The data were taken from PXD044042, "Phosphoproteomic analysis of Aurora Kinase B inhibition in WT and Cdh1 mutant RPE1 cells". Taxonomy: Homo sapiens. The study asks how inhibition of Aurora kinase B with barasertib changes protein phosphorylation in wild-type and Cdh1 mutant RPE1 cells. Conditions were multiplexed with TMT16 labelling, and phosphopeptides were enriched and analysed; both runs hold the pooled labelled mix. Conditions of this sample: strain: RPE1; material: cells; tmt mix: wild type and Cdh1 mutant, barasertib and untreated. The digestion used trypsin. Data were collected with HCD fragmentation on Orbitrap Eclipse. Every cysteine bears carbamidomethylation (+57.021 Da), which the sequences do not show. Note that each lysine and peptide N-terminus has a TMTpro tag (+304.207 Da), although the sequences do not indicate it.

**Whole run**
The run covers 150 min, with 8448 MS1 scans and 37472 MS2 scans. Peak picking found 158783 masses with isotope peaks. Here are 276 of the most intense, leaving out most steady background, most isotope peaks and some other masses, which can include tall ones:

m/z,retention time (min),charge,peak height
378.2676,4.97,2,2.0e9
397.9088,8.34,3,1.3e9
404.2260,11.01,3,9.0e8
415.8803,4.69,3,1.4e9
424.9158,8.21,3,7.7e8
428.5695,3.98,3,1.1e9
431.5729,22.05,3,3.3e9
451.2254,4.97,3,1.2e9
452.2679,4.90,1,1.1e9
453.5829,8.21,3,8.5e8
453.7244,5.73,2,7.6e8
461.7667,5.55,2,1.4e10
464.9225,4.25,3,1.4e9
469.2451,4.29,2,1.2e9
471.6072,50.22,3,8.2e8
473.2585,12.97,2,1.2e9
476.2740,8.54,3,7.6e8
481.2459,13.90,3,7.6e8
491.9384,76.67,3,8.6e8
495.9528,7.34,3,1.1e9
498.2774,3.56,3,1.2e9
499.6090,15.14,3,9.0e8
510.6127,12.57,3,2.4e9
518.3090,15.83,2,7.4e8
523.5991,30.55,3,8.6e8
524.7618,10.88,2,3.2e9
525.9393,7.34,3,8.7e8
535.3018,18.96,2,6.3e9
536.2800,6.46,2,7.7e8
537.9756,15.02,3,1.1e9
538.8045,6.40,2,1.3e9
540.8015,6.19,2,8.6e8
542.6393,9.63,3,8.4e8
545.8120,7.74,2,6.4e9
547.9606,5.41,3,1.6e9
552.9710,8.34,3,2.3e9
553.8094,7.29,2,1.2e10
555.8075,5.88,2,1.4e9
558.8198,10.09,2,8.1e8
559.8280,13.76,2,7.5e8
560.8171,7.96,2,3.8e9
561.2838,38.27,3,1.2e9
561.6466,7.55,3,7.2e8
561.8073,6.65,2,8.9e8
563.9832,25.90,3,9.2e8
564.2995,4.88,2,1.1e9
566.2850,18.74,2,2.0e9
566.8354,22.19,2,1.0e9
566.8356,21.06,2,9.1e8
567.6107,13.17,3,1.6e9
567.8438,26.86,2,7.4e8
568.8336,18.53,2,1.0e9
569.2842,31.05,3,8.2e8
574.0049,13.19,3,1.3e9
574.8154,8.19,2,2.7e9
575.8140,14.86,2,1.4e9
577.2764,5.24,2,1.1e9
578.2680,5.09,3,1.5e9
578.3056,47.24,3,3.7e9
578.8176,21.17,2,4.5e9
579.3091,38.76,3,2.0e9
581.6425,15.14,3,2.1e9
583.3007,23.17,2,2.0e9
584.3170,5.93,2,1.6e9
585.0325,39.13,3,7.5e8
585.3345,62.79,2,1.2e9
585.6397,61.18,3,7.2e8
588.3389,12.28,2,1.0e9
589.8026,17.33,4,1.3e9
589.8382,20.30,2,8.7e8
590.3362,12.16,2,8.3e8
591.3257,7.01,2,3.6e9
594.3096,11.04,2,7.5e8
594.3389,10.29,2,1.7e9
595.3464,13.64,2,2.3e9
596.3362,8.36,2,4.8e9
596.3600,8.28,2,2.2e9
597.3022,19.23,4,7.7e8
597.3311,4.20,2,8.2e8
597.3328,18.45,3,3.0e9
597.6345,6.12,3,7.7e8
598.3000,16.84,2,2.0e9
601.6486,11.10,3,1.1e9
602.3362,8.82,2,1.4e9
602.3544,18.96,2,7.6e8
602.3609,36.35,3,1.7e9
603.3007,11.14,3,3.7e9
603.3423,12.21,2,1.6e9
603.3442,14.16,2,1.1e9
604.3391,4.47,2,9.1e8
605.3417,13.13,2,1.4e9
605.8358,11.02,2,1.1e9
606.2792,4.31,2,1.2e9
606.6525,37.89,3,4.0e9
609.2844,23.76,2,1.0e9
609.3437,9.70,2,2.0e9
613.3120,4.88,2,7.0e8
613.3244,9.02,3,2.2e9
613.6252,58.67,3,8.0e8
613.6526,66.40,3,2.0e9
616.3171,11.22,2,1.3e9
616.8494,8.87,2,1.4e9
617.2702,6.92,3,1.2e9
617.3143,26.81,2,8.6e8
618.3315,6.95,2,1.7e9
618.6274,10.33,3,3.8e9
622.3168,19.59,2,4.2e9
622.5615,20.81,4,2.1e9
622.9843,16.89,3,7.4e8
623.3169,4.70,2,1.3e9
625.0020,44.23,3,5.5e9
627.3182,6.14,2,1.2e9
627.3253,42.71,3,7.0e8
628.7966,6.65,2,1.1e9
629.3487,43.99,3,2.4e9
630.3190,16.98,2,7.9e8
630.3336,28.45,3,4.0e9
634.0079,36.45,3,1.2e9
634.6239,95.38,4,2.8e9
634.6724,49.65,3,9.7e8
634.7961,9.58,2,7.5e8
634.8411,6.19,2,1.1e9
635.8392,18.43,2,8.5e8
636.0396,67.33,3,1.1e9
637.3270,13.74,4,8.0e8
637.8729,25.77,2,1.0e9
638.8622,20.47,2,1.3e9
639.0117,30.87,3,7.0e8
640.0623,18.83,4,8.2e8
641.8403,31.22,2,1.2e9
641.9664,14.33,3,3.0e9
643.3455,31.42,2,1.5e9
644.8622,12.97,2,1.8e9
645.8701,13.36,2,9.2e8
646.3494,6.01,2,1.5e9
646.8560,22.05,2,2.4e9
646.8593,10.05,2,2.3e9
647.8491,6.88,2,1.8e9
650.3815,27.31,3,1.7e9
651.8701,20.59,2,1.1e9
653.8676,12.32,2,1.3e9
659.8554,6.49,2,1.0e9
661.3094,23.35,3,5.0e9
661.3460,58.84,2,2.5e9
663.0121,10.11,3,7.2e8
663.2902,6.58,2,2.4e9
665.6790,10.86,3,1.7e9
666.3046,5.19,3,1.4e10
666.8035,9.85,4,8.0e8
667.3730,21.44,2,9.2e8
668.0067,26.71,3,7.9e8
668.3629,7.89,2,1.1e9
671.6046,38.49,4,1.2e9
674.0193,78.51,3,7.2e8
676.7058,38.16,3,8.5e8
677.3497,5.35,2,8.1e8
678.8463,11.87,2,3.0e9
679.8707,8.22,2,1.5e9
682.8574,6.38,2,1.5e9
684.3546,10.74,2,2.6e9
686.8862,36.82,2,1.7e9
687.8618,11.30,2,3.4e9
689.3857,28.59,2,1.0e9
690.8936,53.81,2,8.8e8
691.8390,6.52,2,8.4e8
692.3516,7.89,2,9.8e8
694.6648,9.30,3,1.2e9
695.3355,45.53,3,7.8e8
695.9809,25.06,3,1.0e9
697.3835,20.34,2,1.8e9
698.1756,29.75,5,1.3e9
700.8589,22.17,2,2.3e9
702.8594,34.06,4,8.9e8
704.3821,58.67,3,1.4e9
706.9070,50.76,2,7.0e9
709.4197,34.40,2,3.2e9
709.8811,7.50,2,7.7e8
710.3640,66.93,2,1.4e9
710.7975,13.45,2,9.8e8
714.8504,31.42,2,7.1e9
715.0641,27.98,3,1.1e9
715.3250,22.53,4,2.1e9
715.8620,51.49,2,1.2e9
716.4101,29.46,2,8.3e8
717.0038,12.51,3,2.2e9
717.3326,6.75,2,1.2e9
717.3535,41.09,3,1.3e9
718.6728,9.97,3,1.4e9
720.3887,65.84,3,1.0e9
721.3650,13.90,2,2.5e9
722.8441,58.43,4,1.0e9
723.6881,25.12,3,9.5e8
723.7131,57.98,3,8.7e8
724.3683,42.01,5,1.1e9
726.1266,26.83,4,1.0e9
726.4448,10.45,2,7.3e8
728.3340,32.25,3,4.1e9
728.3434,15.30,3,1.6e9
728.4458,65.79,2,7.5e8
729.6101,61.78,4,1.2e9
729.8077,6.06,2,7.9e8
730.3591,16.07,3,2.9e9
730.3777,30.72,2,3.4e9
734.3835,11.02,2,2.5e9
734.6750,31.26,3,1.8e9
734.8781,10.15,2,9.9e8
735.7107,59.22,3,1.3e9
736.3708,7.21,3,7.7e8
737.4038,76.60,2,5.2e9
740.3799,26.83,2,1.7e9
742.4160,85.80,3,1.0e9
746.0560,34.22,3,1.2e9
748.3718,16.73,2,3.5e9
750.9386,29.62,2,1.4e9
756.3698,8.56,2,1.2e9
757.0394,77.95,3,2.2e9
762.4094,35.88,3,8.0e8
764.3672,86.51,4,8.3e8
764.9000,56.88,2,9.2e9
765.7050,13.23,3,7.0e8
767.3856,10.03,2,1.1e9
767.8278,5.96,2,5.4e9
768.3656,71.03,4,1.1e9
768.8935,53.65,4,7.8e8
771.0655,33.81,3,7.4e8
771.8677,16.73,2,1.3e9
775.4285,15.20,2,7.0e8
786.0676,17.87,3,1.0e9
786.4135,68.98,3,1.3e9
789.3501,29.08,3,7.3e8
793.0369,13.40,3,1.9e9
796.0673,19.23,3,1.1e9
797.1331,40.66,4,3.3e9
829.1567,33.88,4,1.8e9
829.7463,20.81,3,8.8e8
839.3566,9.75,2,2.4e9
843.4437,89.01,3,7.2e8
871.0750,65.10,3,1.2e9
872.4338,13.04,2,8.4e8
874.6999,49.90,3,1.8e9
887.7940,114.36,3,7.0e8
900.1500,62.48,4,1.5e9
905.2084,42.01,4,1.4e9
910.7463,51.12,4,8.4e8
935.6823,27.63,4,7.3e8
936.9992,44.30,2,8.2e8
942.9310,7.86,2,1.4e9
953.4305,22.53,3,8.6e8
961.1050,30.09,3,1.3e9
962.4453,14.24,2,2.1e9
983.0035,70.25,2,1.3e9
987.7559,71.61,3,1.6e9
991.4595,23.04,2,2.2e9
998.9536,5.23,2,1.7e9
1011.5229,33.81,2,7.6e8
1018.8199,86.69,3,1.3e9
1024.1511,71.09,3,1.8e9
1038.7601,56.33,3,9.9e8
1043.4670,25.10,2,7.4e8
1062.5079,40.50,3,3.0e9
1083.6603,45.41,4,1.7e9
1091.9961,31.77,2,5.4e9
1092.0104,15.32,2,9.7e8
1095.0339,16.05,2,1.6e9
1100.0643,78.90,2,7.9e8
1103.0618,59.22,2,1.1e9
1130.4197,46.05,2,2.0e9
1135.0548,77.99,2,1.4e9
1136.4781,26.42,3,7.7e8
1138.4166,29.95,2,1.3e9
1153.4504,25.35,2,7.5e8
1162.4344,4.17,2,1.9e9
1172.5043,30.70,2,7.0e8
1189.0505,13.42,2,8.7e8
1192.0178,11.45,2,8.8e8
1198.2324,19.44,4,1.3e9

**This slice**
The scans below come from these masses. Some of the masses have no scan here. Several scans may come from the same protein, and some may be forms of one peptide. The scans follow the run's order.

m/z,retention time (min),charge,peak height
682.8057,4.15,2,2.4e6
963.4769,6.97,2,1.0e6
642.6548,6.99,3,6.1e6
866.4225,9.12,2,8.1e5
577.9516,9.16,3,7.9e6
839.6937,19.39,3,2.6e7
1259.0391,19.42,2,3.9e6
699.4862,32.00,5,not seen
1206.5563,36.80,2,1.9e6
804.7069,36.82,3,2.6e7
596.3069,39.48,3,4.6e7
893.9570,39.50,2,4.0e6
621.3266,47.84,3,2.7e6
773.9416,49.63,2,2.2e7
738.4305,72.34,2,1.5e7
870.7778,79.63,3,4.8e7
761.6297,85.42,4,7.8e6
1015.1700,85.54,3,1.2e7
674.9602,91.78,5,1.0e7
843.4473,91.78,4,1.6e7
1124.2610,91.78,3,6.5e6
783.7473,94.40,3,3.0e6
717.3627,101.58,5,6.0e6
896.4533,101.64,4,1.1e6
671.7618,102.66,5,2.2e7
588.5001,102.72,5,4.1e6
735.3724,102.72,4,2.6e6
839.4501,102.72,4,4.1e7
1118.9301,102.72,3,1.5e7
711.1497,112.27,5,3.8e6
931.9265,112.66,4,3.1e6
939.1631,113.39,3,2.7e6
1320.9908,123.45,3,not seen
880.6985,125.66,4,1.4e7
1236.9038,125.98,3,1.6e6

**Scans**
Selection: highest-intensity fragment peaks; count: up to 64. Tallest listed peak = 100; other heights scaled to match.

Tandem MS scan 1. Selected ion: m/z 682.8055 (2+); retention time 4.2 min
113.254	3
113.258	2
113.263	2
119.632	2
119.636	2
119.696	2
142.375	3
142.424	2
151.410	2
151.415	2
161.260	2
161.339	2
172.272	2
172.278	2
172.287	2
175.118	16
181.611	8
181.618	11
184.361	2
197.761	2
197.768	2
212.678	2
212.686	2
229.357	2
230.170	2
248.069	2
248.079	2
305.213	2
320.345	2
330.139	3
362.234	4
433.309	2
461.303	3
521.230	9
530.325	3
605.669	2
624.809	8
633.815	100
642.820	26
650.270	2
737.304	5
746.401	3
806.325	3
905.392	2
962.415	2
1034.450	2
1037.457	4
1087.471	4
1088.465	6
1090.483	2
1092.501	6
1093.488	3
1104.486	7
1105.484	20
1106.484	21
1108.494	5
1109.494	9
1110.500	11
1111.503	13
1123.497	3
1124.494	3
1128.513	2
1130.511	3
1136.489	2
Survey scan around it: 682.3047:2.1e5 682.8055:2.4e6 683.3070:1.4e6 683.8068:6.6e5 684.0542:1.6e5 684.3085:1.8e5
Peak annotations: {"y1+": 175.12, "y5+": 521.23, "y6+": 650.27, "y7+": 737.30, "b1+": 362.23, "b2+": 461.30, "y3-NH3+": 330.14, "y8-H3PO4+": 806.33, "y9-H3PO4+": 905.39, "b3-H3PO4+": 530.33, "b5-H3PO4+": 746.40, "b9-H3PO4+": 1092.50, "a2+": 433.31, "p-H3PO4++": 633.82, "whole tag": 305.21}
Possible sequences:
#1 GVS[+79.9663]SESSGDR: 0.98
Protein: Splicing factor 3B subunit 2 (SF3B2, Q13435)

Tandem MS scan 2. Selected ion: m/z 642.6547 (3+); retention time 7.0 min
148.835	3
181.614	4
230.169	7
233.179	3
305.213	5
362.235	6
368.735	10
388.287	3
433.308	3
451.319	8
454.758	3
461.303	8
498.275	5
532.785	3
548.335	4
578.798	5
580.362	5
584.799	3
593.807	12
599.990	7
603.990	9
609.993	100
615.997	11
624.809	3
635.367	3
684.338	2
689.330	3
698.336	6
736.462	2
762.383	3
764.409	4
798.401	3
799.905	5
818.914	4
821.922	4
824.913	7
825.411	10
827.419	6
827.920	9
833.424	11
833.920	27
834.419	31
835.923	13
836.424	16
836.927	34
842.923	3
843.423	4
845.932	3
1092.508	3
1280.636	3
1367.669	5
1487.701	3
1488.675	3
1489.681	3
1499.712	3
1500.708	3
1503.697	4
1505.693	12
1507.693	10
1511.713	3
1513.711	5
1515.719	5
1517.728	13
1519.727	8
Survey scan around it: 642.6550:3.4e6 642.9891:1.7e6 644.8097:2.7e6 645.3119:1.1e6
Against scan 1, this peptide measures about 561.35 Da heavier. The peaks in common include that scan's b1+ and b2+. Shifted by that mass: scan 1's y1+ to 736.46 (y3+ here).
Peak annotations: {"y1+": 451.32, "y2+": 580.36, "y3+": 736.46, "y3++": 368.74, "y5++": 454.76, "y6++": 498.28, "b1+": 362.24, "b2+": 461.30, "b3+": 548.34, "b4+": 635.37, "b5+": 764.41, "y7-H3PO4++": 532.79, "y9-H3PO4+": 1280.64, "y10-H3PO4+": 1367.67, "y10-H3PO4++": 684.34, "b6-H3PO4+": 833.42, "b9-H3PO4+": 1092.51, "b10-H3PO4++": 624.81, "b11-H3PO4++": 689.33, "a2+": 433.31, "p-H3PO4+++": 609.99, "whole tag": 305.21}
Possible sequences:
#1 GVSSES[+79.9663]SGDREK: 0.95
Protein: Splicing factor 3B subunit 2 (SF3B2, Q13435)

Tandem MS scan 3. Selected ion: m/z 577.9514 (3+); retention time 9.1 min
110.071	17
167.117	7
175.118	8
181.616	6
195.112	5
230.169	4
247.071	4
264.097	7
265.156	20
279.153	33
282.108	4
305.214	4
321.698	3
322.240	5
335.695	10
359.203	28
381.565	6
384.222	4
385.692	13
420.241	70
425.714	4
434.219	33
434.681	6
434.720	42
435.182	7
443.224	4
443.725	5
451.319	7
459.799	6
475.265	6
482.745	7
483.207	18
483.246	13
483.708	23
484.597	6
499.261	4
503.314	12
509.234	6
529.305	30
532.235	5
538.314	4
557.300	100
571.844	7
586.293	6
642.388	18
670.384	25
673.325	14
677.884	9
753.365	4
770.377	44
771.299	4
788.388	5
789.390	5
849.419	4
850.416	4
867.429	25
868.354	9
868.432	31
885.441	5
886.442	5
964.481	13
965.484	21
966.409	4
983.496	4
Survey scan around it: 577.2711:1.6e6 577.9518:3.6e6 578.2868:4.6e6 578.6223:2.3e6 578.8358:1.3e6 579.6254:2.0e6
Peak annotations: {"y1+": 175.12, "y3+": 359.20, "y7+": 771.30, "y8+": 868.35, "y8++": 434.68, "y9++": 483.21, "b1+": 420.24, "b2+": 557.30, "b2++": 279.15, "b3+": 670.38, "b3++": 335.70, "b4++": 384.22, "y5-H3PO4+": 499.26, "y6-H3PO4+": 586.29, "y7-H3PO4+": 673.33, "y8-H3PO4+": 770.38, "y8-H3PO4++": 385.69, "y9-H3PO4+": 867.43, "y9-H3PO4++": 434.22, "y10-H3PO4+": 964.48, "y10-H3PO4++": 482.75, "a2+": 529.31, "a3+": 642.39, "int(PP-CO)": 167.12, "int(PP)": 195.11, "imm H": 110.07, "whole tag": 305.21}
Possible sequences:
#1 DHLPPPSSAS[+79.9663]PSR: 0.90
#2 DHLPPPSS[+79.9663]ASPSR: 0.05
Protein: UV-stimulated scaffold protein A (UVSSA, Q2YD98)

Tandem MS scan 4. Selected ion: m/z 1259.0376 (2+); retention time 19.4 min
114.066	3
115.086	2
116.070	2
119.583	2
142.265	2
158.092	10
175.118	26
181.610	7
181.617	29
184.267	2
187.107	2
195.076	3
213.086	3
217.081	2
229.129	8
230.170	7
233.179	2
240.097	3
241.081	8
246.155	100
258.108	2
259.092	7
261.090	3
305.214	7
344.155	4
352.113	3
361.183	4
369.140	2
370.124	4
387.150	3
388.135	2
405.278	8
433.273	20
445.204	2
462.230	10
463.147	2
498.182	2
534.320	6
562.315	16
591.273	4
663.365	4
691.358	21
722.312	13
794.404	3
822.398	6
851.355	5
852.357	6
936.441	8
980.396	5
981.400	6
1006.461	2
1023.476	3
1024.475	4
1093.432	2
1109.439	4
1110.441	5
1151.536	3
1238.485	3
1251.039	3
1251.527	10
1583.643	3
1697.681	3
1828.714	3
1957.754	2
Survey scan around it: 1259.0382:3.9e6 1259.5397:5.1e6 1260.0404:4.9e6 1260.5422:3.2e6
Peak annotations: {"y1+": 175.12, "y2+": 246.16, "y3+": 361.18, "y4+": 462.23, "y5+": 591.27, "y6+": 722.31, "y7+": 851.36, "y8+": 980.40, "y9+": 1109.44, "y10+": 1238.49, "b1+": 433.27, "b2+": 562.32, "b3+": 691.36, "b4+": 822.40, "b5+": 936.44, "b6+": 1023.48, "b7+": 1151.54, "y1-NH3+": 158.09, "y2-NH3+": 229.13, "y3-NH3+": 344.16, "y4-NH3+": 445.20, "a1+": 405.28, "a2+": 534.32, "a3+": 663.37, "a4+": 794.40, "int(TD)": 217.08, "int(QE-H2O)": 240.10, "int(EE-H2O)": 241.08, "int(QE)": 258.11, "int(EE)": 259.09, "int(EM)": 261.09, "int(QEE-H2O)": 369.14, "int(EEE-H2O)": 370.12, "int(QEE)": 387.15, "int(EEE)": 388.14, "whole tag": 305.21, "y8+ 13C": 981.40, "b6+ 13C": 1024.48, "y9+ 13C": 1110.44}
Possible sequences:
#1 QEEMNSQQEEEEMETDAR: 0.99
Protein: Splicing factor 3B subunit 2 (SF3B2, Q13435)

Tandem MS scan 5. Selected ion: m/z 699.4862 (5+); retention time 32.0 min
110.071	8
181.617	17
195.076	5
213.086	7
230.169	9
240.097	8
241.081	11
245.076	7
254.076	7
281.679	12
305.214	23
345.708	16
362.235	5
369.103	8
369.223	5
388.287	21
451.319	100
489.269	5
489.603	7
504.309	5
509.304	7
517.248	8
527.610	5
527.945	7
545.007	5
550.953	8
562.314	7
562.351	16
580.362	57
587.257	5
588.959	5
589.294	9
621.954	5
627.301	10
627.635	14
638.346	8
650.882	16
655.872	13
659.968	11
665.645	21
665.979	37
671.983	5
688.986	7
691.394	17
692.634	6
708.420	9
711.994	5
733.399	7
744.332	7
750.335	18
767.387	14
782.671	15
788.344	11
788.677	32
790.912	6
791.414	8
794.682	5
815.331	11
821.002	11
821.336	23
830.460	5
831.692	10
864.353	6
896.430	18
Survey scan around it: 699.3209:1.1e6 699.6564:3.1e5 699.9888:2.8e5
Peak annotations: {"y1+": 451.32, "y2+": 580.36, "y3+": 708.42, "b1+": 362.24, "b2+": 509.30, "b3+": 638.35, "b4+": 767.39, "b5+": 896.43, "b6++": 517.25, "b7++": 733.40, "b7+++": 489.27, "b8++": 790.91, "b8+++": 527.61, "b11+++": 659.97, "y2-H2O+": 562.35, "y2-H2O++": 281.68, "y3-NH3+": 691.39, "y3-H2O++": 345.71, "int(DE)": 245.08, "imm H": 110.07, "whole tag": 305.21, "b7+++ 13C": 489.60, "b8+++ 13C": 527.95, "b8++ 13C": 791.41}
Possible sequences:
#1 GFEEEHKDS[+79.9663]DDDS[+79.9663]S[+79.9663]DDEQEK: 0.85
Protein: Splicing factor 3B subunit 2 (SF3B2, Q13435)

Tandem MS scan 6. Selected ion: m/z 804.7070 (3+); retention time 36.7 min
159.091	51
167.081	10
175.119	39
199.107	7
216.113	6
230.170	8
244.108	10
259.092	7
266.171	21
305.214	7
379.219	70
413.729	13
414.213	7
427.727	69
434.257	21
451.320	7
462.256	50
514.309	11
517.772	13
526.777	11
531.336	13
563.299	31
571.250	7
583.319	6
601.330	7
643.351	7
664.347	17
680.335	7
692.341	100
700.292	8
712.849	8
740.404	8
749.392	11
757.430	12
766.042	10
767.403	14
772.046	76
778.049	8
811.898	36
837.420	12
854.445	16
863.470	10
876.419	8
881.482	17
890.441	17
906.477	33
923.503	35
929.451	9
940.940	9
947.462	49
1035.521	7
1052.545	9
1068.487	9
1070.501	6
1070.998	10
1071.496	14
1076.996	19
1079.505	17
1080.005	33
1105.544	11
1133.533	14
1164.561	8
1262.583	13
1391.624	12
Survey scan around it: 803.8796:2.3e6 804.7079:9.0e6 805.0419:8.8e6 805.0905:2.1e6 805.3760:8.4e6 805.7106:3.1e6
Peak annotations: {"y1+": 175.12, "y4+": 531.34, "y4++": 266.17, "y6+": 757.43, "y6++": 379.22, "b1+": 434.26, "b2+": 563.30, "b3+": 692.34, "b5+": 890.44, "b6+": 947.46, "b7+": 1133.53, "b8+": 1262.58, "b9+": 1391.62, "y4-NH3+": 514.31, "y5-NH3+": 643.35, "y6-NH3+": 740.40, "y7-H3PO4++": 413.73, "y8-H3PO4+": 923.50, "y8-H3PO4++": 462.26, "y9-H3PO4+": 1052.55, "y9-H3PO4++": 526.78, "y12-H3PO4++": 712.85, "y14-H3PO4++": 811.90, "y15-H3PO4++": 876.42, "y16-H3PO4++": 940.94, "b6-H2O+": 929.45, "b16-H3PO4++": 1070.50, "a3+": 664.35, "a7+": 1105.54, "p-H3PO4+++": 772.05, "int(PT)": 199.11, "int(GW-CO)": 216.11, "int(GW)": 244.11, "int(EE)": 259.09, "int(PTGWE)": 571.25, "int(PESIR)": 583.32, "int(PTGWEE)": 700.29, "imm W": 159.09, "whole tag": 305.21, "b16-H3PO4++ 13C": 1071.00, "b16-H3PO4++ 13C2": 1071.50}
Possible sequences:
#1 EEEPTGWEEPS[+79.9663]PESIRR: 0.99
Protein: Trinucleotide repeat-containing gene 6A protein (TNRC6A, Q8NDV7)

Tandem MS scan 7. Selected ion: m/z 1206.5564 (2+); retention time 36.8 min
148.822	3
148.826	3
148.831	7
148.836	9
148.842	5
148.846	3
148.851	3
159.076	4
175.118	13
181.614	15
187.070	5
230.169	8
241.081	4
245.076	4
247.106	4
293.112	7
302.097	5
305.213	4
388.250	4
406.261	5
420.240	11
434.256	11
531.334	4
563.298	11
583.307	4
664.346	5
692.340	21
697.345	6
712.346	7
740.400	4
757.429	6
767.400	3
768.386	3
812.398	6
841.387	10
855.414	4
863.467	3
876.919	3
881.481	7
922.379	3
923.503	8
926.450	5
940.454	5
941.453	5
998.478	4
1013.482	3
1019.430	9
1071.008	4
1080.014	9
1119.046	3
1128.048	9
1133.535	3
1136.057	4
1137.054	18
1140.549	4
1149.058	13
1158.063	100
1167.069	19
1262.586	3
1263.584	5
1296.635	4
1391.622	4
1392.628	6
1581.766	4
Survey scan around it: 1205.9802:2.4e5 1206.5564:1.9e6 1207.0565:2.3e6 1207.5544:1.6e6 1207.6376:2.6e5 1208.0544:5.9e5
Same neutral mass as scan 6, in a different charge state and at about the same time. Shared peaks include that scan's b2+, b3+, b7+, b8+, b9+, y1+, y4+ and y6+.
Peak annotations: {"y1+": 175.12, "y4+": 531.33, "y6+": 757.43, "b1+": 434.26, "b2+": 563.30, "b3+": 692.34, "b7+": 1133.54, "b8+": 1262.59, "b9+": 1391.62, "y6-NH3+": 740.40, "y8-H3PO4+": 923.50, "a1+": 406.26, "a3+": 664.35, "whole tag": 305.21, "b9+ 13C": 1392.63}
Possible sequences:
#1 EEEPTGWEEPS[+79.9663]PESIRR: 0.99
Protein: Trinucleotide repeat-containing gene 6A protein (TNRC6A, Q8NDV7)

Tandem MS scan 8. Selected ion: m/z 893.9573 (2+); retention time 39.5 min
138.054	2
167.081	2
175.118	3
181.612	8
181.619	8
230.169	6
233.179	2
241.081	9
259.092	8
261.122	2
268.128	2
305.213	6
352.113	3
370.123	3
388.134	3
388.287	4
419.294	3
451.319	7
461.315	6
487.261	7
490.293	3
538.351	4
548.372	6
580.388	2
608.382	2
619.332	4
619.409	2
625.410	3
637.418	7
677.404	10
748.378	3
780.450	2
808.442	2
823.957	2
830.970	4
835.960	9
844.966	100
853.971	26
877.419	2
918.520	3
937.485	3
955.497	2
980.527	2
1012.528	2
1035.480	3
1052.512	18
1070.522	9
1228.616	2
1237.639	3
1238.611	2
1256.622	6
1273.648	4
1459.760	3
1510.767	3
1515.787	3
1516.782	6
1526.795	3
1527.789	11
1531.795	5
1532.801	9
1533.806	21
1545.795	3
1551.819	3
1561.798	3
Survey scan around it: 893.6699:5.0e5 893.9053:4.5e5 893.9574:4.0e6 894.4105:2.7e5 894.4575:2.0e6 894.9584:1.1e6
Peak annotations: {"y1+": 451.32, "y2+": 538.35, "y3+": 637.42, "y6+": 1012.53, "b1+": 461.32, "b2+": 608.38, "y3-H2O+": 619.41, "y8-H3PO4+": 1228.62, "b3-H3PO4+": 677.40, "b4-H3PO4+": 808.44, "b5-H3PO4+": 937.49, "b6-H3PO4+": 1052.51, "b8-H3PO4+": 1238.61, "a2+": 580.39, "p-H3PO4++": 844.97, "whole tag": 305.21}
Possible sequences:
#1 RFS[+79.9663]MEDVSK: 0.99
Protein: Cyclin-dependent kinase 18 (CDK18, Q07002)

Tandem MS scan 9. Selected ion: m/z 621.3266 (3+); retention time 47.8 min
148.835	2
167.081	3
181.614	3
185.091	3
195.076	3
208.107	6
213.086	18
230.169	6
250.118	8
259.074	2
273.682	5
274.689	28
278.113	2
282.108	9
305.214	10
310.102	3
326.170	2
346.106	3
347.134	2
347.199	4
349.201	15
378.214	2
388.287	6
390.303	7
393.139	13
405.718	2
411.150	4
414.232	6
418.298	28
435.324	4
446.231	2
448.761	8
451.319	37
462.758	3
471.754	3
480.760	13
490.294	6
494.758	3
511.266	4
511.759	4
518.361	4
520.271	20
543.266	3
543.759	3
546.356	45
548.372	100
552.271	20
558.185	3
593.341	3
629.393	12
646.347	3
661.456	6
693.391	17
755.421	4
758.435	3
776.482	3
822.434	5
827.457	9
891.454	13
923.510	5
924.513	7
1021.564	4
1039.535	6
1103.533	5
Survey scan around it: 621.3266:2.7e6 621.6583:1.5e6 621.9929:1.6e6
Peak annotations: {"y1+": 451.32, "y2+": 548.37, "y2++": 274.69, "y3+": 661.46, "y4+": 776.48, "b1+": 418.30, "b2+": 546.36, "b3+": 693.39, "b4+": 822.43, "y6-H2O++": 511.76, "b3-CH4SO+": 629.39, "b4-CH4SO+": 758.44, "b5-H3PO4+": 891.45, "b7-H3PO4+": 1103.53, "a1+": 390.30, "a2+": 518.36, "int(PD-CO)": 185.09, "int(PD)": 213.09, "int(PDL)": 326.17, "whole tag": 305.21}
Possible sequences:
#1 LQM[+15.9949]ES[+79.9663]PDLPK: 0.99
Protein: Cyclin-dependent kinase 18 (CDK18, Q07002)

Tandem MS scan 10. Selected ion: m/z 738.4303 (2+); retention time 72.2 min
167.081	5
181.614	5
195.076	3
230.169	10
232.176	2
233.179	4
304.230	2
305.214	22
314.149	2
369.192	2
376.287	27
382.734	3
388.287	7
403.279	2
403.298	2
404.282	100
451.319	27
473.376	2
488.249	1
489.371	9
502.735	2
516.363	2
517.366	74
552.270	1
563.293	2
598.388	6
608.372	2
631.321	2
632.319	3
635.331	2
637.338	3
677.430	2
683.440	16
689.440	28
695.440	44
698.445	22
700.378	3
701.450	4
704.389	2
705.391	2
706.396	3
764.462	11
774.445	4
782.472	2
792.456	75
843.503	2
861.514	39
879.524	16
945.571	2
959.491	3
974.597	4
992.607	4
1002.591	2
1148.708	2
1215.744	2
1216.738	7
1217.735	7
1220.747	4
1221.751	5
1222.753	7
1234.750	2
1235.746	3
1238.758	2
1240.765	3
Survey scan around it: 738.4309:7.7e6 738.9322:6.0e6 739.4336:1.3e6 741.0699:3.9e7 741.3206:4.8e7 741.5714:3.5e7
Peak annotations: {"y1+": 451.32, "y2+": 598.39, "y3+": 695.44, "y5+": 959.49, "b1+": 404.28, "b2+": 517.37, "y3-H2O+": 677.43, "y4-H3PO4+": 764.46, "y4-H3PO4++": 382.73, "y5-H3PO4+": 861.51, "y6-H3PO4+": 974.60, "b4-H3PO4+": 683.44, "a1+": 376.29, "a2+": 489.37, "p-H3PO4++": 689.44, "whole tag": 305.21}
Possible sequences:
#1 VIPS[+79.9663]PFK: 0.99
Protein: Serine hydroxymethyltransferase, mitochondrial (SHMT2, P34897)

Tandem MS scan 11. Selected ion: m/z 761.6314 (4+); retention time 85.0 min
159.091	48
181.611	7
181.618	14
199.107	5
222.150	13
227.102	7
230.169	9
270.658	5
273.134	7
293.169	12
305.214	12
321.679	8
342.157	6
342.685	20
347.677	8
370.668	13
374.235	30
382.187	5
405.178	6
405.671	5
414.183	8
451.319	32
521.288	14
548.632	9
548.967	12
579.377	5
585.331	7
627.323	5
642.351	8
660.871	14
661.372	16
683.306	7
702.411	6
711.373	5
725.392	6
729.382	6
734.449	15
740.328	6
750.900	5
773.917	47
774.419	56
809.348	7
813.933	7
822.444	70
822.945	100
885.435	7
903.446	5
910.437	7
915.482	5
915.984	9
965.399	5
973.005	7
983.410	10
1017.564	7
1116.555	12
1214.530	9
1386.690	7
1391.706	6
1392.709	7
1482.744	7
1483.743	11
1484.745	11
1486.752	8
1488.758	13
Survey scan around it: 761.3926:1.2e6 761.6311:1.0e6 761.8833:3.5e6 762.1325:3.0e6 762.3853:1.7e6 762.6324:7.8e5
Peak annotations: {"y1+": 451.32, "y3+": 734.45, "y6+": 1017.56, "y8++": 660.87, "y9++": 725.39, "y10++": 773.92, "y11++": 822.44, "y11+++": 548.63, "y12++": 915.48, "b3+": 683.31, "b4+": 740.33, "b9+": 1214.53, "y11-NH3++": 813.93, "b3-H3PO4+": 585.33, "b4-H3PO4+": 642.35, "b5-H3PO4+": 729.38, "b5-H2O+": 809.35, "b7-H3PO4+": 903.45, "b7-H2O+": 983.41, "b9-H3PO4+": 1116.56, "int(PPEFR)": 627.32, "imm W": 159.09, "whole tag": 305.21, "y11+++ 13C": 548.97, "y8++ 13C": 661.37, "y10++ 13C": 774.42, "y11++ 13C": 822.95, "y12++ 13C": 915.98}
Possible sequences:
#1 S[+79.9663]PNGSSSVNWPPEFRPGEPWK: 0.99
Protein: Trinucleotide repeat-containing gene 6A protein (TNRC6A, Q8NDV7)

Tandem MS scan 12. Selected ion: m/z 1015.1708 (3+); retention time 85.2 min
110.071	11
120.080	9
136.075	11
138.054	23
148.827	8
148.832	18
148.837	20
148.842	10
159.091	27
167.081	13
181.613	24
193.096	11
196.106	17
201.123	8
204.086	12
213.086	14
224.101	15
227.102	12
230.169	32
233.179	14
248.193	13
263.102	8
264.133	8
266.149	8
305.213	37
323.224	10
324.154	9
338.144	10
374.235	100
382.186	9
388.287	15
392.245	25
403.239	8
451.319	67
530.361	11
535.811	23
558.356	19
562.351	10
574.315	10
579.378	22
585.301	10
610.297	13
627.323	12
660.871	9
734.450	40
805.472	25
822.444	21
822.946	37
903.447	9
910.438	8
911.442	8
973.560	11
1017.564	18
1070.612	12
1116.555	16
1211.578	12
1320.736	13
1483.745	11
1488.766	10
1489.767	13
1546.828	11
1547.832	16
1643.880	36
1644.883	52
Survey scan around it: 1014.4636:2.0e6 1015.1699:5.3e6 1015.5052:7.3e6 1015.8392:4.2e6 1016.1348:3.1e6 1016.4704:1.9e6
Peak annotations: {"y1+": 451.32, "y3+": 734.45, "y6+": 1017.56, "y8+": 1320.74, "y8++": 660.87, "y10+": 1546.83, "y11+": 1643.88, "y11++": 822.44, "b1+": 392.25, "b7-H3PO4+": 903.45, "b9-H3PO4+": 1116.56, "int(PPE)": 324.15, "int(PPEFR)": 627.32, "imm F": 120.08, "imm W": 159.09, "whole tag": 305.21, "y11++ 13C": 822.95, "y10+ 13C": 1547.83, "y11+ 13C": 1644.88}
Possible sequences:
#1 SPNGS[+79.9663]SSVNWPPEFRPGEPWK: 0.35
#2 S[+79.9663]PNGSSSVNWPPEFRPGEPWK: 0.30
#3 SPNGSS[+79.9663]SVNWPPEFRPGEPWK: 0.20
#4 SPNGSSS[+79.9663]VNWPPEFRPGEPWK: 0.05
Protein: Trinucleotide repeat-containing gene 6A protein (TNRC6A, Q8NDV7)

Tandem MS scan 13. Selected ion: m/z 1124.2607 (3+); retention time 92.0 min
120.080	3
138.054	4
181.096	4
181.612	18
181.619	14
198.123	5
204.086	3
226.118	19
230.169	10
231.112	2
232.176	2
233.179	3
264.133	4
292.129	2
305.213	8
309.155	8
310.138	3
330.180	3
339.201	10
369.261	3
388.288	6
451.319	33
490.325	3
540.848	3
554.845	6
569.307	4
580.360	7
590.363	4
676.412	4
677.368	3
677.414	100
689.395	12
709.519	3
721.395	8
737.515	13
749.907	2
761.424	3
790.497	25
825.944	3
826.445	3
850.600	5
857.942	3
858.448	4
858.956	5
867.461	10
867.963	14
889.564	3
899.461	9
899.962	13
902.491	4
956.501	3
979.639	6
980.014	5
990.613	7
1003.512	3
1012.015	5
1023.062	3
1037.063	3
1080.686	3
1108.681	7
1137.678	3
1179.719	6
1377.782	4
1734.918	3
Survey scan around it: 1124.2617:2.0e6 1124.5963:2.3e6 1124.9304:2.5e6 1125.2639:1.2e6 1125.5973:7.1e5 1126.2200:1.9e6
Peak annotations: {"y1+": 451.32, "y2+": 580.36, "y3+": 677.41, "y4+": 790.50, "y5+": 889.56, "y6+": 990.61, "y7+": 1137.68, "b1+": 737.52, "b1++": 369.26, "b2+": 850.60, "b3+": 979.64, "b3++": 490.33, "b4+": 1108.68, "b4++": 554.85, "b5+": 1179.72, "b5++": 590.36, "b7++": 721.40, "b8++": 749.91, "b10++": 857.94, "b7-CH4SO+": 1377.78, "b11-H3PO4++": 899.46, "b13-H3PO4++": 1012.02, "a1+": 709.52, "a4+": 1080.69, "int(PQ-CO)": 198.12, "int(PQ)": 226.12, "int(PQL)": 339.20, "imm F": 120.08, "whole tag": 305.21, "b10++ 13C": 858.45, "b10++ 13C2": 858.96, "b11-H3PO4++ 13C": 899.96}
Possible sequences:
#1 KIEEAM[+15.9949]DGSET[+79.9663]PQLFTVLPEK: 0.95
Protein: Splicing factor 3B subunit 2 (SF3B2, Q13435)

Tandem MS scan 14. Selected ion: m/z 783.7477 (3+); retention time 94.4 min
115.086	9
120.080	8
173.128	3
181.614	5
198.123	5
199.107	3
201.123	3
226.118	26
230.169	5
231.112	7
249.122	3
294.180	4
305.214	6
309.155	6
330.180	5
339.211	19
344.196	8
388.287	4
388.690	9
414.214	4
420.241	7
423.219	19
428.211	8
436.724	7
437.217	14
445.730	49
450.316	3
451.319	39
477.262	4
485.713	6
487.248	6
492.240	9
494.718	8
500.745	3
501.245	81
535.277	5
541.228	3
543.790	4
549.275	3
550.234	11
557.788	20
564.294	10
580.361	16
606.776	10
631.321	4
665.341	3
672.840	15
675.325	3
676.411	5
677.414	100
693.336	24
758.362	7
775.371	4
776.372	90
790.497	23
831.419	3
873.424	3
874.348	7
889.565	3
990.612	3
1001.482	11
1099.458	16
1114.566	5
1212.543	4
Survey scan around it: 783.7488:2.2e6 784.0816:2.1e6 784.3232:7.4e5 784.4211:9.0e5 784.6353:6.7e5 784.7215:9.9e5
Against scan 13, the neutral mass is about 1021.54 Da lighter. The peaks in common include scan 13's y1+, y2+, y3+, y4+, y5+ and y6+.
Peak annotations: {"y1+": 451.32, "y2+": 580.36, "y3+": 677.41, "y3++": 339.21, "y4+": 790.50, "y5+": 889.57, "y6+": 990.61, "b1+": 420.24, "b2+": 477.26, "b3+": 564.29, "b4+": 693.34, "b5+": 874.35, "b7+": 1099.46, "b8+": 1212.54, "b4-H2O+": 675.33, "b5-H3PO4+": 776.37, "b6-H3PO4+": 873.42, "b7-H3PO4+": 1001.48, "b8-H3PO4+": 1114.57, "a4+": 665.34, "int(TV-CO)": 173.13, "int(PQ-CO)": 198.12, "int(TV)": 201.12, "int(PQ)": 226.12, "int(FT-H2O)": 231.11, "int(FT)": 249.12, "imm F": 120.08, "whole tag": 305.21}
Possible sequences:
#1 DGSET[+79.9663]PQLFTVLPEK: 0.99
Protein: Splicing factor 3B subunit 2 (SF3B2, Q13435)

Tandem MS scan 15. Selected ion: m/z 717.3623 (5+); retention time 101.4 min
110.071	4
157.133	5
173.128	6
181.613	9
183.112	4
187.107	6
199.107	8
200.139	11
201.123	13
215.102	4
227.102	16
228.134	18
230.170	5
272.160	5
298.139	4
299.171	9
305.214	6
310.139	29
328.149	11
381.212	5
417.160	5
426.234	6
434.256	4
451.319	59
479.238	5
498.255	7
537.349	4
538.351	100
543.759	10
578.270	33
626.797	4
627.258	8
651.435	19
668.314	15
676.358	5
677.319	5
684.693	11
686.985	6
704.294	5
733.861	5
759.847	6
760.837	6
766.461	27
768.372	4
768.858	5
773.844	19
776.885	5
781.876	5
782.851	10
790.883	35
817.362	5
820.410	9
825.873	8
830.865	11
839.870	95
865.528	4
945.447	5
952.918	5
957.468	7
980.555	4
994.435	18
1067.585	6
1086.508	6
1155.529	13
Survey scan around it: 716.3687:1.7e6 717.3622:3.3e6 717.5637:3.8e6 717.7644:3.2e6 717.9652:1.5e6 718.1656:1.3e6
Peak annotations: {"y1+": 451.32, "y2+": 538.35, "y3+": 651.44, "y4+": 766.46, "y5+": 865.53, "y6+": 980.56, "y7+": 1067.59, "b1+": 434.26, "b3+": 676.36, "b5+": 820.41, "b6+": 957.47, "b6++": 479.24, "b7+": 1086.51, "b7++": 543.76, "b8++": 627.26, "b11++": 782.85, "b12++": 839.87, "b14++": 952.92, "b8-H3PO4+": 1155.53, "b8-H3PO4++": 578.27, "b9-H3PO4++": 626.80, "b10-H3PO4++": 677.32, "b11-H3PO4++": 733.86, "b11-H2O++": 773.84, "b12-H3PO4++": 790.88, "b12-H2O++": 830.87, "b15-H2O++": 994.44, "int(TV-CO)": 173.13, "int(TV-H2O)": 183.11, "int(DV-CO)": 187.11, "int(PT)": 199.11, "int(LN-CO)": 200.14, "int(TV)": 201.12, "int(DV)": 215.10, "int(PE)": 227.10, "int(LN)": 228.13, "int(TVA)": 272.16, "int(AIN)": 299.17, "int(PET-H2O)": 310.14, "int(PET)": 328.15, "int(SDVD)": 417.16, "int(PTLN)": 426.23, "int(PETVA)": 498.26, "imm H": 110.07, "whole tag": 305.21}
Possible sequences:
#1 ENQGSHES[+79.9663]PTLNPETVAINLSDVDLSK: 0.99
Protein: Tumor necrosis factor receptor superfamily member 6 (FAS, P25445)

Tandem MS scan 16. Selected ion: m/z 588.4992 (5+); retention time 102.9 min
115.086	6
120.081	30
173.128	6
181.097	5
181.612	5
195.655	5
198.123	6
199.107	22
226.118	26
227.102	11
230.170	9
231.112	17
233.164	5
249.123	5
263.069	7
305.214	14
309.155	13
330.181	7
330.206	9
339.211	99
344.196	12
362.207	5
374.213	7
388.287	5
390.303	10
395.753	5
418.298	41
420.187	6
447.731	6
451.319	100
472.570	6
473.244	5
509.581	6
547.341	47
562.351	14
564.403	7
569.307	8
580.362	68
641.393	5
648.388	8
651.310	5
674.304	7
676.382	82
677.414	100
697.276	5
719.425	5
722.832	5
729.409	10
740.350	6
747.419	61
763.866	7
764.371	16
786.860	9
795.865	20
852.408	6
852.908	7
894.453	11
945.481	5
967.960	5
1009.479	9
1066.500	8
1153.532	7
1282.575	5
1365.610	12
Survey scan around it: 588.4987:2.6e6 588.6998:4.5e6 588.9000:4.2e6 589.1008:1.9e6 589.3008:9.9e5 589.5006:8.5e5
Relative to scan 13, this peptide measures about 432.30 Da lighter. The peaks in common include that scan's y1+, y2+ and y3+. Shifted by that mass: that scan's b2+ to 418.30 (b1+ here), b3+ to 547.34 (b2+ here), b4+ to 676.38 (b3+ here), b5+ to 747.42 (b4+ here).
Peak annotations: {"y1+": 451.32, "y2+": 580.36, "y3+": 677.41, "y3++": 339.21, "y4++": 395.75, "b1+": 418.30, "b2+": 547.34, "b3+": 676.38, "b4+": 747.42, "b5+": 894.45, "b6+": 1009.48, "b7+": 1066.50, "b8+": 1153.53, "b9+": 1282.58, "y2-H2O+": 562.35, "y3-H2O++": 330.21, "b4-H2O+": 729.41, "b6-CH4SO+": 945.48, "b10-H3PO4+": 1365.61, "a1+": 390.30, "a3+": 648.39, "a4+": 719.43, "int(PQ-CO)": 198.12, "int(PE-CO)": 199.11, "int(PQ)": 226.12, "int(PE)": 227.10, "int(FT-H2O)": 231.11, "int(FT)": 249.12, "int(M[+15.9949]D)": 263.07, "int(LFT-H2O)": 344.20, "int(LFT)": 362.21, "imm F": 120.08, "whole tag": 305.21}
Possible sequences:
#1 IEEAM[+15.9949]DGSET[+79.9663]PQLFTVLPEK: 0.95
Protein: Splicing factor 3B subunit 2 (SF3B2, Q13435)

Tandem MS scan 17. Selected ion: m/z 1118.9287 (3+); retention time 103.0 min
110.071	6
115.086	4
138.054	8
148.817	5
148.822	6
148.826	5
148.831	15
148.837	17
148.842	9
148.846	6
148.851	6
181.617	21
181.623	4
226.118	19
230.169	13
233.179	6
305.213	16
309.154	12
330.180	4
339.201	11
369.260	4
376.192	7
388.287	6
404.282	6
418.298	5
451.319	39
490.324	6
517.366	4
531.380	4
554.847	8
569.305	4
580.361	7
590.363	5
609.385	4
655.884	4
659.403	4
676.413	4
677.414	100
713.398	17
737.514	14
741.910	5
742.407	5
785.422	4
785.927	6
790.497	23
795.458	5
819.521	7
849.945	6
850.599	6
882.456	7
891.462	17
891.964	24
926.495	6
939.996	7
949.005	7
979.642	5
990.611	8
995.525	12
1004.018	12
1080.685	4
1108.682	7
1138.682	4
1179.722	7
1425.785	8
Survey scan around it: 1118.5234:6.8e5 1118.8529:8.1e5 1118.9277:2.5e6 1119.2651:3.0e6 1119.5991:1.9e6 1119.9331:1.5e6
Against scan 13, this peptide measures about 16.00 Da lighter. Shared peaks include that scan's b4++, b5+, b5++, y1+, y2+, y3+, y4+ and y6+. Moved by the same mass, divided by the ion's charge: that scan's b7++ to 713.40, b8++ to 741.91, b10++ to 849.95.
Peak annotations: {"y1+": 451.32, "y2+": 580.36, "y3+": 677.41, "y4+": 790.50, "y6+": 990.61, "b1+": 737.51, "b1++": 369.26, "b2+": 850.60, "b3+": 979.64, "b3++": 490.32, "b4+": 1108.68, "b4++": 554.85, "b5+": 1179.72, "b5++": 590.36, "b6++": 655.88, "b7+": 1425.79, "b7++": 713.40, "b8++": 741.91, "b9++": 785.42, "b10++": 849.95, "y3-H2O+": 659.40, "b11-H3PO4++": 891.46, "b12-H3PO4++": 940.00, "b13-H3PO4++": 1004.02, "a4+": 1080.69, "int(PQ)": 226.12, "int(PQL)": 339.20, "whole tag": 305.21, "b8++ 13C": 742.41, "b9++ 13C": 785.93, "b11-H3PO4++ 13C": 891.96}
Possible sequences:
#1 KIEEAMDGSET[+79.9663]PQLFTVLPEK: 0.99
Protein: Splicing factor 3B subunit 2 (SF3B2, Q13435)

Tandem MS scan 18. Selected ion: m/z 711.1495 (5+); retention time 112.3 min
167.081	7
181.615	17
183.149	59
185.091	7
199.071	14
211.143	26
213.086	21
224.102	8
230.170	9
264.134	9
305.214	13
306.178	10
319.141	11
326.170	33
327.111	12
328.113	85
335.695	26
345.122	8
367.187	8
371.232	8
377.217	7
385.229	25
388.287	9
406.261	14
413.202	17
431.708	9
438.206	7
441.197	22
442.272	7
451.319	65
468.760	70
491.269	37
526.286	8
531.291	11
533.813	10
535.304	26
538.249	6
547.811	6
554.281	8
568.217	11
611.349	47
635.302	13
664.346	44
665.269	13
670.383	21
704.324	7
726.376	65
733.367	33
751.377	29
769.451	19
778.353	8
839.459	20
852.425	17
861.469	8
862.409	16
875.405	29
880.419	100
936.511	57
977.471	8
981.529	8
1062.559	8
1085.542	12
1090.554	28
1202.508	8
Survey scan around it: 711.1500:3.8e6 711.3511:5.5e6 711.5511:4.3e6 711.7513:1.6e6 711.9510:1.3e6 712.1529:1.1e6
Peak annotations: {"y1+": 451.32, "y2+": 611.35, "y2++": 306.18, "y3+": 726.38, "y4+": 839.46, "y5+": 936.51, "y5++": 468.76, "b1+": 406.26, "b2+": 535.30, "b3+": 664.35, "b4+": 751.38, "b5+": 880.42, "b6+": 977.47, "b7+": 1090.55, "b4-H2O+": 733.37, "b5-H2O+": 862.41, "a5+": 852.43, "a7+": 1062.56, "int(PS-H2O)": 167.08, "int(PL-CO)": 183.15, "int(PS)": 185.09, "int(PL)": 211.14, "int(PD)": 213.09, "int(LPD)": 326.17, "int(PSC-H2O)": 327.11, "int(PDD)": 328.11, "int(PSC)": 345.12, "int(LPDD)": 441.20, "int(PLPDD)": 538.25, "int(PDDLL)": 554.28, "int(PPLPDD)": 635.30, "whole tag": 305.21}
Possible sequences:
#1 TEESEPLPSCPGS[+79.9663]PPLPDDLLPLDCK: 0.60
#2 TEESEPLPS[+79.9663]CPGSPPLPDDLLPLDCK: 0.30
Protein: STAGA complex 65 subunit gamma (SUPT7L, O94864)

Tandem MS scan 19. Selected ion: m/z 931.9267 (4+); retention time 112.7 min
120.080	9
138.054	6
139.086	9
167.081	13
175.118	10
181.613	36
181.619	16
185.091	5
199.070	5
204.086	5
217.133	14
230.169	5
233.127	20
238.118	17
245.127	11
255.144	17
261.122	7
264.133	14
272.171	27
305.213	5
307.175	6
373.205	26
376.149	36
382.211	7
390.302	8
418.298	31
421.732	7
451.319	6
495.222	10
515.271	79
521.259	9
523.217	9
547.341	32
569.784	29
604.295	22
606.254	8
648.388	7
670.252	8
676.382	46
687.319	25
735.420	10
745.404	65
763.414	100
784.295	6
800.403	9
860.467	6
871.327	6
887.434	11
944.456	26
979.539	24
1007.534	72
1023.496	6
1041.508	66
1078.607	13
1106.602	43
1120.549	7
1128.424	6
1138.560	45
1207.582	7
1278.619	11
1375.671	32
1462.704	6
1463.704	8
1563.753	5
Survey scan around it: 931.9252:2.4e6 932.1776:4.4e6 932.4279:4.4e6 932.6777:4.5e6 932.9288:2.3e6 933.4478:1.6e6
Peak annotations: {"y1+": 175.12, "y2+": 272.17, "y4+": 515.27, "y6+": 687.32, "y7+": 800.40, "y8+": 887.43, "y9+": 944.46, "y10+": 1041.51, "y10++": 521.26, "y11+": 1138.56, "y11++": 569.78, "b1+": 418.30, "b2+": 547.34, "b3+": 676.38, "b4+": 763.41, "b5+": 860.47, "b6+": 1007.53, "b7+": 1106.60, "y2-NH3+": 255.14, "y10-H2O+": 1023.50, "y11-H2O+": 1120.55, "y12-H3PO4+": 1207.58, "y12-H3PO4++": 604.30, "y13-H3PO4+": 1278.62, "y14-H3PO4+": 1375.67, "y15-H3PO4+": 1462.70, "y16-H3PO4+": 1563.75, "b4-H2O+": 745.40, "a1+": 390.30, "a3+": 648.39, "a4+": 735.42, "a6+": 979.54, "a7+": 1078.61, "int(SP-H2O)": 167.08, "int(SP)": 185.09, "int(PF-CO)": 217.13, "int(PY-CO)": 233.13, "int(PF)": 245.13, "int(PY)": 261.12, "int(PYD)": 376.15, "int(PYDF)": 523.22, "int(PYDFM[+15.9949])": 670.25, "int(PYDFM[+15.9949]N)": 784.30, "imm F": 120.08, "whole tag": 305.21, "y15-H3PO4+ 13C": 1463.70}
Possible sequences:
#1 LEESPFVPYDFM[+15.9949]NSSTSPAS[+79.9663]PPGSIGDGWPR: 0.99
Protein: Trinucleotide repeat-containing gene 6A protein (TNRC6A, Q8NDV7)

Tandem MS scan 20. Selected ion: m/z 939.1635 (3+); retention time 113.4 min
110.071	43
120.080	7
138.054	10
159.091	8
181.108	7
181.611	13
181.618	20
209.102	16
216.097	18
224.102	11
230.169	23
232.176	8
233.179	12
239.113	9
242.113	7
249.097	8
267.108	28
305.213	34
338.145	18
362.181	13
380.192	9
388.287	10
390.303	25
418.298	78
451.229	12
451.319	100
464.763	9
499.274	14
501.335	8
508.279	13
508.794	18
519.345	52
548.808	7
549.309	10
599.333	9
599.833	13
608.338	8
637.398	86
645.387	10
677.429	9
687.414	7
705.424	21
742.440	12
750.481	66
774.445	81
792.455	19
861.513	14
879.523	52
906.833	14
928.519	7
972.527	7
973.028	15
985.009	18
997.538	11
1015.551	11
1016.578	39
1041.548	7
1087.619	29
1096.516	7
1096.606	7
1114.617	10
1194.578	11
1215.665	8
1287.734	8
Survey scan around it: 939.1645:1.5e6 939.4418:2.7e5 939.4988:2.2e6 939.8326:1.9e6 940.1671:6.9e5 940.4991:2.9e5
Peak annotations: {"y1+": 451.32, "y2+": 637.40, "y3+": 750.48, "y4+": 879.52, "y5+": 1016.58, "y5++": 508.79, "y6+": 1087.62, "y8+": 1287.73, "y15++": 972.53, "b1+": 418.30, "b2+": 519.35, "b3+": 705.42, "y4-H2O+": 861.51, "b2-H2O+": 501.34, "b3-H2O+": 687.41, "b4-H3PO4+": 774.45, "b6-H3PO4+": 928.52, "b7-H3PO4+": 1015.55, "b8-H3PO4+": 1114.62, "b8-H2O+": 1194.58, "b9-H3PO4+": 1215.67, "a1+": 390.30, "a3+": 677.43, "int(AH-CO)": 181.11, "int(AH)": 209.10, "int(TN)": 216.10, "int(PGS-H2O)": 224.10, "int(HE-CO)": 239.11, "int(PGS)": 242.11, "int(HE-H2O)": 249.10, "int(HE)": 267.11, "int(AHE)": 338.15, "int(HEL-H2O)": 362.18, "int(HEL)": 380.19, "int(LAHE)": 451.23, "imm H": 110.07, "imm W": 159.09, "whole tag": 305.21, "y15++ 13C": 973.03}
Possible sequences:
#1 LTWS[+79.9663]PGSVTNTSLAHELWK: 0.98
Protein: Trinucleotide repeat-containing gene 6A protein (TNRC6A, Q8NDV7)

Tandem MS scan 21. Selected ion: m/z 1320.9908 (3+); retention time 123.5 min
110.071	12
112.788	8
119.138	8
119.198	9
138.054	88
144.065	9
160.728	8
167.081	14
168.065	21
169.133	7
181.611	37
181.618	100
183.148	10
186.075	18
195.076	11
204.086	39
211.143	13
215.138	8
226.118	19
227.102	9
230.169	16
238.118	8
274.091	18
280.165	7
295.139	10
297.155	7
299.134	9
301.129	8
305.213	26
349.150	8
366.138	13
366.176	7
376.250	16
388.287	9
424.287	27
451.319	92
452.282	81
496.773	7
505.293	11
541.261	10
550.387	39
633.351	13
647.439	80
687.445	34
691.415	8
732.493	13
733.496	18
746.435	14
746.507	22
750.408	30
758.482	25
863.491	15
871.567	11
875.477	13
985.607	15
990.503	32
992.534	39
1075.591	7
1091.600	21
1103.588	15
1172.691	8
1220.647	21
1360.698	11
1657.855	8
Peak annotations: {"y1+": 451.32, "y2+": 550.39, "y3+": 687.45, "y4+": 758.48, "y5+": 871.57, "y6+": 985.61, "y9++": 691.42, "b1+": 452.28, "b4+": 750.41, "b5+": 863.49, "b6+": 992.53, "b7+": 1091.60, "b8+": 1220.65, "b10-H3PO4+": 1360.70, "a1+": 424.29, "int(PQA)": 297.16, "int(PSN)": 299.13, "int(PSNLE)": 541.26, "imm H": 110.07, "whole tag": 305.21}
Possible sequences:
#1 FPSNLEVEAS[+79.9663]PQASSAEVNAS[+79.9663]PLWNLAHVK: 0.50
#2 FPSNLEVEAS[+79.9663]PQAS[+79.9663]SAEVNASPLWNLAHVK: 0.15
#3 FPSNLEVEAS[+79.9663]PQASS[+79.9663]AEVNASPLWNLAHVK: 0.15
#4 FPSNLEVEASPQAS[+79.9663]SAEVNAS[+79.9663]PLWNLAHVK: 0.05
Protein: STAGA complex 65 subunit gamma (SUPT7L, O94864)

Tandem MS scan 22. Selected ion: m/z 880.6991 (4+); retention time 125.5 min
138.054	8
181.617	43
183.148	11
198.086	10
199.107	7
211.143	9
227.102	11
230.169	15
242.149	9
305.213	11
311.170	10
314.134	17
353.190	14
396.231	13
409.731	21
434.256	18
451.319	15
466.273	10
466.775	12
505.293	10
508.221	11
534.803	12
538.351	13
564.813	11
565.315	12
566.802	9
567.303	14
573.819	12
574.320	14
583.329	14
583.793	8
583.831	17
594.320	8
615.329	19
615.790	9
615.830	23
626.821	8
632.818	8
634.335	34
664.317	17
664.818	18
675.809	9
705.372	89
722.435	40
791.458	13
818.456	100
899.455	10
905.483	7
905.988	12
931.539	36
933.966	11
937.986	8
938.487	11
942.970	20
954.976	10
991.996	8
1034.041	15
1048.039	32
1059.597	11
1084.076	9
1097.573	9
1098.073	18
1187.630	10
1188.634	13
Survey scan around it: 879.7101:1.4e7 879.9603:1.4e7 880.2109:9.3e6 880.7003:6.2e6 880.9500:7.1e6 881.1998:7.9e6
Peak annotations: -
Possible sequences: no confident match

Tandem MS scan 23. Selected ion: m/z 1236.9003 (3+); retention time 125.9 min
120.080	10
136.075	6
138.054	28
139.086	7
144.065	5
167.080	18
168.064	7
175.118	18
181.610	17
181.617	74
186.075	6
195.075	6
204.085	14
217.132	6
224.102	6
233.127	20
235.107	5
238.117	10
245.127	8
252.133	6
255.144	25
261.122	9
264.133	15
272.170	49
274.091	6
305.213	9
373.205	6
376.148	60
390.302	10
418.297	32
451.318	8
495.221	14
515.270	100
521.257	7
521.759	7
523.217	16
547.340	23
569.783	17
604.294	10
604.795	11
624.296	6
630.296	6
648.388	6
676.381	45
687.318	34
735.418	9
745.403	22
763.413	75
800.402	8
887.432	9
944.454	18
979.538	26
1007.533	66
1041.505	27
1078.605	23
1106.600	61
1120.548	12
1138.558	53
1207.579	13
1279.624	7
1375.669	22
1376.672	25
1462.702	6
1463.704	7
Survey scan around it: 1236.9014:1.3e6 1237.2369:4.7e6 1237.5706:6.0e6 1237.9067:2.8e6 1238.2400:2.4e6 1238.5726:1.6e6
Compared with scan 19, the neutral mass is about 16.00 Da lighter. The peaks in common include scan 19's y6+, y7+, y8+, y9+, y10+, y10++, y11+ and y11++.
Peak annotations: {"y1+": 175.12, "y2+": 272.17, "y4+": 515.27, "y5+": 630.30, "y6+": 687.32, "y7+": 800.40, "y8+": 887.43, "y9+": 944.45, "y10+": 1041.51, "y10++": 521.26, "y11+": 1138.56, "y11++": 569.78, "b1+": 418.30, "b2+": 547.34, "b3+": 676.38, "b4+": 763.41, "b6+": 1007.53, "b7+": 1106.60, "y2-NH3+": 255.14, "y11-H2O+": 1120.55, "y12-H3PO4+": 1207.58, "y12-H3PO4++": 604.29, "y14-H3PO4+": 1375.67, "y15-H3PO4+": 1462.70, "b4-H2O+": 745.40, "a1+": 390.30, "a3+": 648.39, "a4+": 735.42, "a6+": 979.54, "a7+": 1078.61, "int(PF-CO)": 217.13, "int(PY-CO)": 233.13, "int(PF)": 245.13, "int(PPG)": 252.13, "int(PY)": 261.12, "int(PYD)": 376.15, "int(PYDF)": 523.22, "imm F": 120.08, "imm Y": 136.08, "whole tag": 305.21, "y10++ 13C": 521.76, "y12-H3PO4++ 13C": 604.80, "y14-H3PO4+ 13C": 1376.67, "y15-H3PO4+ 13C": 1463.70}
Possible sequences:
#1 LEESPFVPYDFMNSSTSPAS[+79.9663]PPGSIGDGWPR: 0.98
Protein: Trinucleotide repeat-containing gene 6A protein (TNRC6A, Q8NDV7)

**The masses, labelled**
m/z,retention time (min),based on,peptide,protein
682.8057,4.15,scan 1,GVS[+79.9663]SESSGDR,SF3B2
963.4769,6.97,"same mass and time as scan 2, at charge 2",GVSSES[+79.9663]SGDREK,SF3B2
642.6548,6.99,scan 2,GVSSES[+79.9663]SGDREK,SF3B2
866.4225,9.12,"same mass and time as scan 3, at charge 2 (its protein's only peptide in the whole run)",DHLPPPSSAS[+79.9663]PSR (site uncertain),UVSSA (rests on one peptide)
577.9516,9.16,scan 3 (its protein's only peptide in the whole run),DHLPPPSSAS[+79.9663]PSR (site uncertain),UVSSA (rests on one peptide)
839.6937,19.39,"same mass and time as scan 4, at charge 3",QEEMNSQQEEEEMETDAR,SF3B2
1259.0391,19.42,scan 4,QEEMNSQQEEEEMETDAR,SF3B2
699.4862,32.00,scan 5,GFEEEHKDS[+79.9663]DDDS[+79.9663]S[+79.9663]DDEQEK,SF3B2
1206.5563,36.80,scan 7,EEEPTGWEEPS[+79.9663]PESIRR,TNRC6A
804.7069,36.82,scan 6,EEEPTGWEEPS[+79.9663]PESIRR,TNRC6A
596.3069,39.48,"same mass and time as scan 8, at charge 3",RFS[+79.9663]MEDVSK,CDK18
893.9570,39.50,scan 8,RFS[+79.9663]MEDVSK,CDK18
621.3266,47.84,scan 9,LQM[+15.9949]ES[+79.9663]PDLPK,CDK18
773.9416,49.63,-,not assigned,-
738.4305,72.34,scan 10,VIPS[+79.9663]PFK,SHMT2
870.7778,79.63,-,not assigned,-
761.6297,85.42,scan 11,S[+79.9663]PNGSSSVNWPPEFRPGEPWK,TNRC6A
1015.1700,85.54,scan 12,SPNGS[+79.9663]SSVNWPPEFRPGEPWK (site uncertain),TNRC6A
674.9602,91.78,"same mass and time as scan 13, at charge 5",KIEEAM[+15.9949]DGSET[+79.9663]PQLFTVLPEK,SF3B2
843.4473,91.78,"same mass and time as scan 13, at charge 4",KIEEAM[+15.9949]DGSET[+79.9663]PQLFTVLPEK,SF3B2
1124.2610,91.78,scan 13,KIEEAM[+15.9949]DGSET[+79.9663]PQLFTVLPEK,SF3B2
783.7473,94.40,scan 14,DGSET[+79.9663]PQLFTVLPEK,SF3B2
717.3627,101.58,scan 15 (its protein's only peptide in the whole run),ENQGSHES[+79.9663]PTLNPETVAINLSDVDLSK,FAS (rests on one peptide)
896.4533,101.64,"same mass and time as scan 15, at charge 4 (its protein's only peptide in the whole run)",ENQGSHES[+79.9663]PTLNPETVAINLSDVDLSK,FAS (rests on one peptide)
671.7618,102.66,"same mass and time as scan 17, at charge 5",KIEEAMDGSET[+79.9663]PQLFTVLPEK,SF3B2
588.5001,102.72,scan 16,IEEAM[+15.9949]DGSET[+79.9663]PQLFTVLPEK,SF3B2
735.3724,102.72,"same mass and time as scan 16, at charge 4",IEEAM[+15.9949]DGSET[+79.9663]PQLFTVLPEK,SF3B2
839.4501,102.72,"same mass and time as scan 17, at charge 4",KIEEAMDGSET[+79.9663]PQLFTVLPEK,SF3B2
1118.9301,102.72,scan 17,KIEEAMDGSET[+79.9663]PQLFTVLPEK,SF3B2
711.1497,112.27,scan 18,TEESEPLPSCPGS[+79.9663]PPLPDDLLPLDCK (site uncertain),SUPT7L
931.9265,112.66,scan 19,LEESPFVPYDFM[+15.9949]NSSTSPAS[+79.9663]PPGSIGDGWPR,TNRC6A
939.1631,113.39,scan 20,LTWS[+79.9663]PGSVTNTSLAHELWK,TNRC6A
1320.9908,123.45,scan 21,FPSNLEVEAS[+79.9663]PQASSAEVNAS[+79.9663]PLWNLAHVK (site uncertain),SUPT7L
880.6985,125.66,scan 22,not assigned,-
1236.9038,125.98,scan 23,LEESPFVPYDFMNSSTSPAS[+79.9663]PPGSIGDGWPR,TNRC6A

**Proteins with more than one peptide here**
- Scans 1, 2, 4, 5, 13, 14, 16 and 17: 7 peptides of Splicing factor 3B subunit 2 (SF3B2, Q13435). These scans cover residues 284-301, 341-352, 423-442 and 770-790 of its 895 residues.
- Scans 6, 7, 11, 12, 19, 20 and 23: 4 peptides of Trinucleotide repeat-containing gene 6A protein (TNRC6A, Q8NDV7). These scans cover residues 981-997, 1566-1596, 1599-1619 and 1701-1719 of its 1962 residues.
- Scans 8 and 9: 2 peptides of Cyclin-dependent kinase 18 (CDK18, Q07002). These scans cover residues 87-95 and 113-122 of its 474 residues.
- Scans 18 and 21: 2 peptides of STAGA complex 65 subunit gamma (SUPT7L, O94864). These scans cover residues 96-121 and 314-343 of its 414 residues.